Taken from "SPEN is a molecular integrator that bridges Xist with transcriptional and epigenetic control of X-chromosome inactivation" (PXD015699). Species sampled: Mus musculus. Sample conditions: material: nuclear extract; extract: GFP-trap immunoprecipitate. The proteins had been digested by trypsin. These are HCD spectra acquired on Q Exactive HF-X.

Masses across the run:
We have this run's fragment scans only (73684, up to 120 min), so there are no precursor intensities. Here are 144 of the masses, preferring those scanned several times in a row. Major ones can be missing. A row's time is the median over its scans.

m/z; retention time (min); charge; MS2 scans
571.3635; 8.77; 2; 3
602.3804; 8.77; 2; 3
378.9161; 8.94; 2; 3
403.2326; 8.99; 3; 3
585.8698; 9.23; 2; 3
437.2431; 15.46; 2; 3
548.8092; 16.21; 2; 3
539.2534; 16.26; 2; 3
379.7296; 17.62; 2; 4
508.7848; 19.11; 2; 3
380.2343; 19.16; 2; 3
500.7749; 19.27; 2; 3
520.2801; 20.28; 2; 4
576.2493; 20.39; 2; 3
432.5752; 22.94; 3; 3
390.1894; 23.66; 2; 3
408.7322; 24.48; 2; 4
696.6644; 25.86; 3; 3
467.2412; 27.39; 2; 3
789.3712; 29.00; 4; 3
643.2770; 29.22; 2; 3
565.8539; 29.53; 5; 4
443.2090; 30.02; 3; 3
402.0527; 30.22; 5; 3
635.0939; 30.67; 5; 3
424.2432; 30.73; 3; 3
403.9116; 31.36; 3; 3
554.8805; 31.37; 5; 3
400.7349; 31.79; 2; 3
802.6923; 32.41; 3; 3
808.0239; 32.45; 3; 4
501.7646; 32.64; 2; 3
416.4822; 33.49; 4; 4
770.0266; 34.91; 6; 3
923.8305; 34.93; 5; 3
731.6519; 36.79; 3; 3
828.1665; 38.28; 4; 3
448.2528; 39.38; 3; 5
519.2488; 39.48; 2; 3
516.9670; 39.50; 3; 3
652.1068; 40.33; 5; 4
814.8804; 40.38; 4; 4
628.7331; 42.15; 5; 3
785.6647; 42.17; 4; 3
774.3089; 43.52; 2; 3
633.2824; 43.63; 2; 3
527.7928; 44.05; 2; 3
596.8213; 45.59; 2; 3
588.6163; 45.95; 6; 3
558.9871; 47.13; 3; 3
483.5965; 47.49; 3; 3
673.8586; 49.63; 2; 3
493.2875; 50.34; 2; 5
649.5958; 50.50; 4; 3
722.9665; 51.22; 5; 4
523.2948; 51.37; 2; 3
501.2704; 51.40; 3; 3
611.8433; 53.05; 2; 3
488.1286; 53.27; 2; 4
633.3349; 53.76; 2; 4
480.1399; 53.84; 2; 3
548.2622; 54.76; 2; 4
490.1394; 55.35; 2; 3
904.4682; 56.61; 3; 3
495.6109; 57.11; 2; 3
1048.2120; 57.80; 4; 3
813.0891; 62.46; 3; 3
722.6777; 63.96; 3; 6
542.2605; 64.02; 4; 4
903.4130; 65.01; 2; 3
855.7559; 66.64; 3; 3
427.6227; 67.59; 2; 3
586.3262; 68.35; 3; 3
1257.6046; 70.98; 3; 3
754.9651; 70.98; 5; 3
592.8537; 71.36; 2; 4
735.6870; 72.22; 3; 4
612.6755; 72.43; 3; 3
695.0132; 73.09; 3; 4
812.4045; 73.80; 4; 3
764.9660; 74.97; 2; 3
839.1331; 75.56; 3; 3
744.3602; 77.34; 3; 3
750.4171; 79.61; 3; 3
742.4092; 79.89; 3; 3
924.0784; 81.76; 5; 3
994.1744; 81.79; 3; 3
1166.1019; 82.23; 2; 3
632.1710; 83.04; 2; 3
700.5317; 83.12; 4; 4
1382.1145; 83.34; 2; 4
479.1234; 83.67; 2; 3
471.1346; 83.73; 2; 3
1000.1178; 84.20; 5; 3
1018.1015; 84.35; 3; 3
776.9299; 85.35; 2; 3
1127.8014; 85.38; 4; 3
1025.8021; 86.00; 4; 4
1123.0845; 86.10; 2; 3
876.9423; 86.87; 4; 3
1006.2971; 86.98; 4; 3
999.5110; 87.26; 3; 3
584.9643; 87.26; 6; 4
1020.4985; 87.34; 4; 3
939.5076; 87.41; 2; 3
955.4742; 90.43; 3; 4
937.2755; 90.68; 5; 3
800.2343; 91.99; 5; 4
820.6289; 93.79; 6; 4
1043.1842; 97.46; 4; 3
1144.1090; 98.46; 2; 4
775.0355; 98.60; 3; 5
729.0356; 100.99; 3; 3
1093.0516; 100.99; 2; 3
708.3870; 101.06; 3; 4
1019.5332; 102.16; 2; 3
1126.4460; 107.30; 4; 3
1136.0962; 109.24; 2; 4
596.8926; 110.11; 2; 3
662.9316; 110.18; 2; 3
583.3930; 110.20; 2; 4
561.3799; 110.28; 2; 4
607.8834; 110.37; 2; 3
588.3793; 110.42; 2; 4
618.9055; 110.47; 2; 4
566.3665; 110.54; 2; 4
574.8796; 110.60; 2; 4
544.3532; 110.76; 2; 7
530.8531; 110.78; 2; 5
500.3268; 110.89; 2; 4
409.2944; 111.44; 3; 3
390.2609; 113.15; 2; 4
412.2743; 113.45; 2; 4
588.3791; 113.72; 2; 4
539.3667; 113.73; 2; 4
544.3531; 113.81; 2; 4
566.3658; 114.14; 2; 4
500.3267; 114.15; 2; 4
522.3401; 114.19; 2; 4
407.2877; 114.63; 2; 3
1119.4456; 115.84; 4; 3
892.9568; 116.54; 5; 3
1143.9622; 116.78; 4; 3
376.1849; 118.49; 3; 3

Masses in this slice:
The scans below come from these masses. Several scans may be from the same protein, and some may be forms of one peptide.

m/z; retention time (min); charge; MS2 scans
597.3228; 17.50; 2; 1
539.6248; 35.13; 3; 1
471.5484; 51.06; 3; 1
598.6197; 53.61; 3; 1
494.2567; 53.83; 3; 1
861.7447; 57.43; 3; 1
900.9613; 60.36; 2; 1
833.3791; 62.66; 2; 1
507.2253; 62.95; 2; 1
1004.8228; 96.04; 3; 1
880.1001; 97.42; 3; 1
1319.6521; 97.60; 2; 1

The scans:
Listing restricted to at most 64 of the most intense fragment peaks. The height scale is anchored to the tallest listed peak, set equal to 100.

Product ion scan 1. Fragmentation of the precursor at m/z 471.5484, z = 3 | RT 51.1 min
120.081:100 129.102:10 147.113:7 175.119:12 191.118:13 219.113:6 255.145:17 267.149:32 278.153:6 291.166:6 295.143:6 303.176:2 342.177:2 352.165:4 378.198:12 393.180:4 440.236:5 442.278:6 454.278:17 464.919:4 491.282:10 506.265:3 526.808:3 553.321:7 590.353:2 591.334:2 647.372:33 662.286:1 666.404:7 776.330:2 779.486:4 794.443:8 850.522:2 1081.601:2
Likeliest peptide: DQRDFNMIDMK
Confidence: 99%
Alternative assignments: none close
Source protein: DNA-directed RNA polymerase I subunit RPA1 (Polr1a, O35134)
What each peak is: y1 (147.113); y2 (278.153); y3 (393.180); y4 (506.265); b5 (662.286); b6 (776.330); y1-H2O (129.102); Imm-F (120.081)
Apparently also in the isolation window: AFIGSSALIIHQR (3+, m/z 471.61): y1 (175.119); b2 (219.113); y2 (303.176); y3 (440.236); y4 (553.321); y5 (666.404); y6 (779.486); y7 (850.522)

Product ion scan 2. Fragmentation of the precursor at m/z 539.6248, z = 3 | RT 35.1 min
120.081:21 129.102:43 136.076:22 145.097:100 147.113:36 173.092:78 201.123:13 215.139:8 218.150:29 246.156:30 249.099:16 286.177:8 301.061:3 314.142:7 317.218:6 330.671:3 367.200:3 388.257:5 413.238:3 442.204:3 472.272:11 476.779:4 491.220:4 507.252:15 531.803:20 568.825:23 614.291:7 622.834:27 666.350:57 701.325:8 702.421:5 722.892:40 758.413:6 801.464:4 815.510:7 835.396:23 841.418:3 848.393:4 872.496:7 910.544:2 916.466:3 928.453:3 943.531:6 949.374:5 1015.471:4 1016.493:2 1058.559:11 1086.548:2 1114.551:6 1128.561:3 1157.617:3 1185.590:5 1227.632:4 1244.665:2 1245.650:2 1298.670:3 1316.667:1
Likeliest peptide: TALSSVDAAQREAVAK
Confidence: 99%
Alternative assignments: none close
Source protein: DNA-directed RNA polymerase I subunit RPA1 (Polr1a, O35134)
What each peak is: y1 (147.113); y2 (218.150); y3 (317.218); y4 (388.257); y7 (801.464); y8 (872.496); y9 (943.531); y9^2 (472.272); y10 (1058.559); y12 (1244.665); y12^2 (622.834); y13^2 (666.350); y14^2 (722.892); y15^2 (758.413); b2 (173.092); b3 (286.177); y1-H2O (129.102); y2-NH3 (201.123); y12-NH3 (1227.632); a2 (145.097)

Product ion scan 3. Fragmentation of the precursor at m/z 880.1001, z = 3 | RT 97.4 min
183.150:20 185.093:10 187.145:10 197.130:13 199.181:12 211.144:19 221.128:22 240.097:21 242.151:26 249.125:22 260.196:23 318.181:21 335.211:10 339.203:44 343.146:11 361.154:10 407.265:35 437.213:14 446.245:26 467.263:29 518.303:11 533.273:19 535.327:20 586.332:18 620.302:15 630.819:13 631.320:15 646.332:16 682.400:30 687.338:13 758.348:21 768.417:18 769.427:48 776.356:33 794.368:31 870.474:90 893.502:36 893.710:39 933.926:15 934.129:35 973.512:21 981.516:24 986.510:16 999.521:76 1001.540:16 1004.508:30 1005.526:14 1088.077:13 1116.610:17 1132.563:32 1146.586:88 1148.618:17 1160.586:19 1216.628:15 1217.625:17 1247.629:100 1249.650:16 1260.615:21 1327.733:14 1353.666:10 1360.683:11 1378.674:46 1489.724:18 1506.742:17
Likeliest peptide: FGIQSSSSPLQQMTFETSFQFLK
Confidence: 99%
Alternative assignments: none close
Source protein: DNA-directed RNA polymerase I subunit RPA1 (Polr1a, O35134)
What each peak is: y2 (260.196); y3 (407.265); y4 (535.327); y5 (682.400); y6 (769.427); y7 (870.474); y8 (999.521); y9 (1146.586); y10 (1247.629); y11 (1378.674); y12 (1506.742); y21^2 (1217.625); b3 (318.181); b4 (446.245); b5 (533.273); b6 (620.302); b8 (794.368); b10 (1004.508); b11 (1132.563); b12 (1260.615); y4-NH3 (518.303); y8-H2O (981.516); y11-H2O (1360.683); y12-NH3 (1489.724); b8-H2O (776.356); b10-H2O (986.510); int(PL-CO) (183.150); int(SP) (185.093); int(PL) (211.144); int(TF-CO) (221.128); int(IQ) (242.151); int(TF) (249.125); int(PLQ) (339.203); int(QMT-H2O) (343.146); int(QMT) (361.154); int(PLQQ) (467.263)

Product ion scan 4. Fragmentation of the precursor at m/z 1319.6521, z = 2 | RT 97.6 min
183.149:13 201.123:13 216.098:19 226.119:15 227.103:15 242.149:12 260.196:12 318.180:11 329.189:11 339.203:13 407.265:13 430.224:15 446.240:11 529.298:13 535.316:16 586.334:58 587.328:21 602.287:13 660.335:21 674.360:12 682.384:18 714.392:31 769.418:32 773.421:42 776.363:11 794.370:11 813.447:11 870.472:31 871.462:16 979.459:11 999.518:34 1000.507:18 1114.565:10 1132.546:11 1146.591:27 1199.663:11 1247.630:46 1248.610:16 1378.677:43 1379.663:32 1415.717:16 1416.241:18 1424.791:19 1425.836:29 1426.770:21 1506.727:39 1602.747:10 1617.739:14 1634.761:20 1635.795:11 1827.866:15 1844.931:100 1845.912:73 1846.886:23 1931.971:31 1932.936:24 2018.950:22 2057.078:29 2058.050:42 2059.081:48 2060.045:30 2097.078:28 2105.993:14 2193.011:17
Same neutral mass as scan 3, at another charge and at about the same time. Shared peaks include that scan's y5, y6, y7, y8, y9, y10, y11 and y12.
Likeliest peptide: FGIQSSSSPLQQMTFETSFQFLK
Confidence: 99%
Alternative assignments: none close
Source protein: DNA-directed RNA polymerase I subunit RPA1 (Polr1a, O35134)
What each peak is: y2 (260.196); y3 (407.265); y4 (535.316); y5 (682.384); y6 (769.418); y7 (870.472); y8 (999.518); y9 (1146.591); y10 (1247.630); y11 (1378.677); y12 (1506.727); y13 (1634.761); y15 (1844.931); y16 (1931.971); y17 (2018.950); y18 (2105.993); y19 (2193.011); b3 (318.180); b4 (446.240); b8 (794.370); b11 (1132.546); y13-NH3 (1617.739); y15-NH3 (1827.866); b6-H2O (602.287); b8-H2O (776.363); b11-H2O (1114.565); int(QS) (216.098); int(IQ) (242.149); int(PLQ) (339.203)

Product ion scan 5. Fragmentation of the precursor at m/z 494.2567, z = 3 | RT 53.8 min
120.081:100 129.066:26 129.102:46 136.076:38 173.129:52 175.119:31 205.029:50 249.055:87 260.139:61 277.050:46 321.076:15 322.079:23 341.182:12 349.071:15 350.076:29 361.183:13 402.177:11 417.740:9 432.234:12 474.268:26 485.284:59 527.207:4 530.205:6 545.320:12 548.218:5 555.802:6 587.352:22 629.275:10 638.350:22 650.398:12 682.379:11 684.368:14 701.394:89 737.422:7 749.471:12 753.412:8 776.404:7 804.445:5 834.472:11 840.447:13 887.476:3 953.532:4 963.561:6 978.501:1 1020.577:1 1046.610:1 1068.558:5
Likeliest peptide: TPMMSVPVFDTKK
Confidence: 90%
Alternative assignments: none close
Source protein: DNA-directed RNA polymerase I subunit RPA1 (Polr1a, O35134)
What each peak is: y5 (638.350); y6 (737.422); y7 (834.472); y7^2 (417.740); y9 (1020.577); b5 (548.218); y1-H2O (129.102); b5-H2O (530.205); b6-H2O (629.275); Imm-F (120.081)
Apparently also in the isolation window: TWNLIEGR (2+, m/z 494.76): y1 (175.119); y3 (361.183); b3 (402.177); y4 (474.268); y5 (587.352); y6 (701.394); y7 (887.476)

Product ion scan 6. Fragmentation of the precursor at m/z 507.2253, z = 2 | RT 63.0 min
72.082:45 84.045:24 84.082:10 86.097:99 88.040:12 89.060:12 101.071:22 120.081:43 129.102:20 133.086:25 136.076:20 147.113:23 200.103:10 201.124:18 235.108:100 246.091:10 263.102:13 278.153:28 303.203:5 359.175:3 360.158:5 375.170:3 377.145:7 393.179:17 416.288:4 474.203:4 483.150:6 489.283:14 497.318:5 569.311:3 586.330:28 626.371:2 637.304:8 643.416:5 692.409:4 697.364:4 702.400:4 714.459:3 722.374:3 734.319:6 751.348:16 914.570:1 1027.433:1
Compared with scan 1, this peptide measures about 399.19 Da lighter. Shared peaks include scan 1's y1, y2 and y3. Shifted by that mass: that scan's b5 to 263.102 (b2 here), b6 to 377.145 (b3 here).
Likeliest peptide: DFNMIDMK
Confidence: 99%
Alternative assignments: none close
Source protein: DNA-directed RNA polymerase I subunit RPA1 (Polr1a, O35134)
What each peak is: y1 (147.113); y2 (278.153); y3 (393.179); y5 (637.304); y6 (751.348); b2 (263.102); b3 (377.145); y1-H2O (129.102); y3-H2O (375.170); y6-NH3 (734.319); a1 (88.040); a2 (235.108); int(NM) (246.091); int(NMI) (359.175); int(MID) (360.158); int(NMID) (474.203); Imm-K-NH3 (84.082); Imm-L/I (86.097); Imm-F (120.081)
Apparently also in the isolation window: LLIHQSLAGGIIGVK (3+, m/z 506.98): y3 (303.203); y4 (416.288); y7 (643.416); b6 (692.409); y10 (914.570)

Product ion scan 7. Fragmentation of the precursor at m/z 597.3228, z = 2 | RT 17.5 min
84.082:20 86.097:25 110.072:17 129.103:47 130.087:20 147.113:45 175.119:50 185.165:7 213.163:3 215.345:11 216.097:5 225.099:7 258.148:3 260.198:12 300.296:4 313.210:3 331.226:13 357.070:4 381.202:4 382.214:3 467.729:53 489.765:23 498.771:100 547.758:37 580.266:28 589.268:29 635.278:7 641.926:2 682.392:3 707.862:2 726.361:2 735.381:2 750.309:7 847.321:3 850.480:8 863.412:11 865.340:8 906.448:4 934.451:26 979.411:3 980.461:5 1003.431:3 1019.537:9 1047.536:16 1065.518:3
Likeliest peptide: HSRPQGAEAIK
Confidence: 98%
Alternative assignments: none close
Source protein: DNA-directed RNA polymerase I subunit RPA1 (Polr1a, O35134)
What each peak is: y1 (147.113); y2 (260.198); b2 (225.099); b3 (381.202); b8 (863.412); b9 (934.451); b9^2 (467.729); b10 (1047.536); y1-H2O (129.103); y1-NH3 (130.087); a10 (1019.537); Imm-K-NH3 (84.082); Imm-L/I (86.097); Imm-H (110.072)

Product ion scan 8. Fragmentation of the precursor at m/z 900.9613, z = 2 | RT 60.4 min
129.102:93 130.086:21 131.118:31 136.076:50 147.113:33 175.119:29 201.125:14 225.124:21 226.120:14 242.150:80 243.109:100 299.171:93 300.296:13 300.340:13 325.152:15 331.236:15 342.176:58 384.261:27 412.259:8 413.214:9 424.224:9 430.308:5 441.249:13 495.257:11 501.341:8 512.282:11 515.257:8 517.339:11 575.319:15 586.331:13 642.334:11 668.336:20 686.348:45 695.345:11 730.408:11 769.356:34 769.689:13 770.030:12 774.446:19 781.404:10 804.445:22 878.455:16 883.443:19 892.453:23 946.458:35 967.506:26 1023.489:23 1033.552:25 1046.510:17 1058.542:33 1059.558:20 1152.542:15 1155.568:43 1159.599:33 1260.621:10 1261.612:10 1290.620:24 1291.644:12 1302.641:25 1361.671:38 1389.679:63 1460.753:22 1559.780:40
Likeliest peptide: LQGISFGMYSAEELKK
Confidence: 99%
Alternative assignments: none close
Source protein: DNA-directed RNA polymerase I subunit RPA1 (Polr1a, O35134)
What each peak is: y1 (147.113); y4 (517.339); y7 (804.445); y8 (967.506); y11 (1302.641); y12 (1389.679); y12^2 (695.345); y14 (1559.780); b2 (242.150); b3 (299.171); b4 (412.259); b11 (1155.568); y1-H2O (129.102); y1-NH3 (130.086); b2-NH3 (225.124); b7-NH3 (686.348); a4 (384.261); parent-NH3^2 (892.453); Imm-Y (136.076)

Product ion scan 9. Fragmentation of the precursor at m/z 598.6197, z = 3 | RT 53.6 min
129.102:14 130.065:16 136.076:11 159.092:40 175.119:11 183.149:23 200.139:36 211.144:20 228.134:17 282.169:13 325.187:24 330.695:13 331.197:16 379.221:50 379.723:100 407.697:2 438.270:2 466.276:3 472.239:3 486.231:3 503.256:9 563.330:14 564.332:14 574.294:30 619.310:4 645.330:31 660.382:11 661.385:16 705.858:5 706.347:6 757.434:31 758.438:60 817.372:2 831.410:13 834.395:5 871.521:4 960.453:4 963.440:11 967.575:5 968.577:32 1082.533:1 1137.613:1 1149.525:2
Likeliest peptide: KIDDFSQEWAAQAER
Confidence: 99%
Alternative assignments: none close
Source protein: DNA-directed RNA polymerase I subunit RPA1 (Polr1a, O35134)
What each peak is: y1 (175.119); y4 (503.256); y5 (574.294); y6 (645.330); y7 (831.410); y8 (960.453); b4 (472.239); b5 (619.310); b6 (706.347); b7 (834.395); b8 (963.440); b9 (1149.525); y4-NH3 (486.231); y7-NH3^2 (407.697); b7-NH3 (817.372); Imm-W (159.092)
Apparently also in the isolation window: NLPLPPPPPPR (2+, m/z 597.85): b2 (228.134); b3 (325.187); b4 (438.270); y4 (466.276); y5 (563.330); y6 (660.382); y7 (757.434); y9 (967.575)

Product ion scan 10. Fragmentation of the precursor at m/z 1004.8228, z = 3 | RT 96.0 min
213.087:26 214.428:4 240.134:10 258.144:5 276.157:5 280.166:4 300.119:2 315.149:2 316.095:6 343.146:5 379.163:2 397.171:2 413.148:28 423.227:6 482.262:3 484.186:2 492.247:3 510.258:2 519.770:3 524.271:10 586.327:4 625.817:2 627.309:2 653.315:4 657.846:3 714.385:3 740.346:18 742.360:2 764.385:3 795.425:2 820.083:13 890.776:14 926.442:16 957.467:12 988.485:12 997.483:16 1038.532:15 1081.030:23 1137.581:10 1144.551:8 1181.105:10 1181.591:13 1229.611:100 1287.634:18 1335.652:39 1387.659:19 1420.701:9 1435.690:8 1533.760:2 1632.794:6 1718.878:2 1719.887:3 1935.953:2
Likeliest peptide: AAPCPDPSLSVWRPDIYFASVSETFEK
Confidence: 99%
Alternative assignments: none close
Source protein: DNA-directed RNA polymerase I subunit RPA1 (Polr1a, O35134)
What each peak is: y2 (276.157); y3 (423.227); y4 (524.271); y5 (653.315); y6 (740.346); y8 (926.442); y9 (997.483); y10 (1144.551); y12 (1420.701); y14 (1632.794); y18^2 (1081.030); y19^2 (1137.581); y20^2 (1181.105); y21^2 (1229.611); y23^2 (1335.652); y25^2 (1435.690); y25^3 (957.467); b3 (240.134); b4 (343.146); y2-H2O (258.144); a4 (315.149); int(PD) (213.087); int(DPS) (300.119); int(CPD) (316.095); int(PDPS) (397.171); int(PCPD) (413.148); int(PDPSL) (510.258)

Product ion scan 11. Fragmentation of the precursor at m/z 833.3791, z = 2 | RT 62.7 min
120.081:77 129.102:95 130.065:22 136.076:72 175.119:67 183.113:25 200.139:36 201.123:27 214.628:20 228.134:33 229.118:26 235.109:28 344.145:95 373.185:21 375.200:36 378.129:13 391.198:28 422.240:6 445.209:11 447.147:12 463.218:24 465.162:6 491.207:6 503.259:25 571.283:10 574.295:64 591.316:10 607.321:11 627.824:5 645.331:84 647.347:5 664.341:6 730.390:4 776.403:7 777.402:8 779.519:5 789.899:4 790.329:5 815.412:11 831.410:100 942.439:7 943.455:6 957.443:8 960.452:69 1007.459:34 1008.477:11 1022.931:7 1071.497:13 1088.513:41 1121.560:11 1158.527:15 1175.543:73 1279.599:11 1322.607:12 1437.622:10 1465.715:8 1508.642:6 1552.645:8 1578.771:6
Compared with scan 9, this peptide measures about 128.09 Da lighter. The peaks in common include scan 9's y1, y4, y5, y6, y7 and y8. Shifted by that mass: that scan's b4 to 344.145 (b3 here), b5 to 491.207 (b4 here).
Likeliest peptide: IDDFSQEWAAQAER
Confidence: 99%
Alternative assignments: none close
Source protein: DNA-directed RNA polymerase I subunit RPA1 (Polr1a, O35134)
What each peak is: y1 (175.119); y3 (375.200); y4 (503.259); y5 (574.295); y6 (645.331); y7 (831.410); y8 (960.452); y9 (1088.513); y10 (1175.543); y11 (1322.607); y12 (1437.622); b2 (229.118); b3 (344.145); b4 (491.207); y8-H2O (942.439); y9-NH3 (1071.497); y10-NH3 (1158.527); a2 (201.123); a4 (463.218); int(FS) (235.109); int(DDF) (378.129); int(DDFS) (465.162); Imm-F (120.081)

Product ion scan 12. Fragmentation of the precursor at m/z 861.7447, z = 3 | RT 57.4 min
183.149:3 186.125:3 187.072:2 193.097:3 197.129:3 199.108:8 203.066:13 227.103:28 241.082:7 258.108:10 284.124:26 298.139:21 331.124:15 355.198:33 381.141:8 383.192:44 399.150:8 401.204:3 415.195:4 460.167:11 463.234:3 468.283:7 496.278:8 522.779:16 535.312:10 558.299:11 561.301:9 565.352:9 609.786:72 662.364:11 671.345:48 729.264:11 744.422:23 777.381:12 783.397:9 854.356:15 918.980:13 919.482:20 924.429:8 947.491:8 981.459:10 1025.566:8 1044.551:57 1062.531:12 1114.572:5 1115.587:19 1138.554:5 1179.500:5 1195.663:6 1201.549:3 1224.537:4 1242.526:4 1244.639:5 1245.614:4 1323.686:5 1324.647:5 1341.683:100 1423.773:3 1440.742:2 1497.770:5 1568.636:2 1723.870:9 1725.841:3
Likeliest peptide: SDQEGTELPEGVPEAPGIDKAQMGK
Confidence: 99%
Alternative assignments: none close
Source protein: DNA-directed RNA polymerase I subunit RPA1 (Polr1a, O35134)
What each peak is: y4 (463.234); y6 (662.364); y9 (947.491); y10 (1044.551); y10^2 (522.779); y11 (1115.587); y11^2 (558.299); y12 (1244.639); y13 (1341.683); y13^2 (671.345); y14 (1440.742); y15 (1497.770); y17 (1723.870); y18^2 (918.980); y21^2 (1062.531); b2 (203.066); b3 (331.124); b4 (460.167); y2-H2O (186.125); y13-NH3 (1324.647); b7-H2O (729.264); b12-H2O (1224.537); int(EG) (187.072); int(VP) (197.129); int(PE-CO) (199.108); int(PE) (227.103); int(QE) (258.108); int(PEG) (284.124); int(PEA) (298.139); int(PEGV) (383.192); int(GTEL) (401.204); y18^2 13C (919.482)

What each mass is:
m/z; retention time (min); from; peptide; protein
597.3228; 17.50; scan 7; HSRPQGAEAIK; Polr1a
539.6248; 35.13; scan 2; TALSSVDAAQREAVAK; Polr1a
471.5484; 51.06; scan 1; DQRDFNMIDMK; Polr1a
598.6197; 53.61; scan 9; KIDDFSQEWAAQAER; Polr1a
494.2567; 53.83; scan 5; TPMMSVPVFDTKK; Polr1a
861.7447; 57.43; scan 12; SDQEGTELPEGVPEAPGIDKAQMGK; Polr1a
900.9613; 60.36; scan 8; LQGISFGMYSAEELKK; Polr1a
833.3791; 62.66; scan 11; IDDFSQEWAAQAER; Polr1a
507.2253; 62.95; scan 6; DFNMIDMK; Polr1a
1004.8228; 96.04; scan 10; AAPCPDPSLSVWRPDIYFASVSETFEK; Polr1a
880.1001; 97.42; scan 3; FGIQSSSSPLQQMTFETSFQFLK; Polr1a
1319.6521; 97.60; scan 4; FGIQSSSSPLQQMTFETSFQFLK; Polr1a

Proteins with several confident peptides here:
- Scans 1, 2, 3, 4, 5, 6, 7, 8, 9, 10, 11 and 12: 11 peptides of DNA-directed RNA polymerase I subunit RPA1 (Polr1a, O35134). These scans cover residues 12-27, 235-259, 512-527, 861-871, 1146-1187, 1268-1280, 1486-1496 and 1657-1679 of its 1717 residues.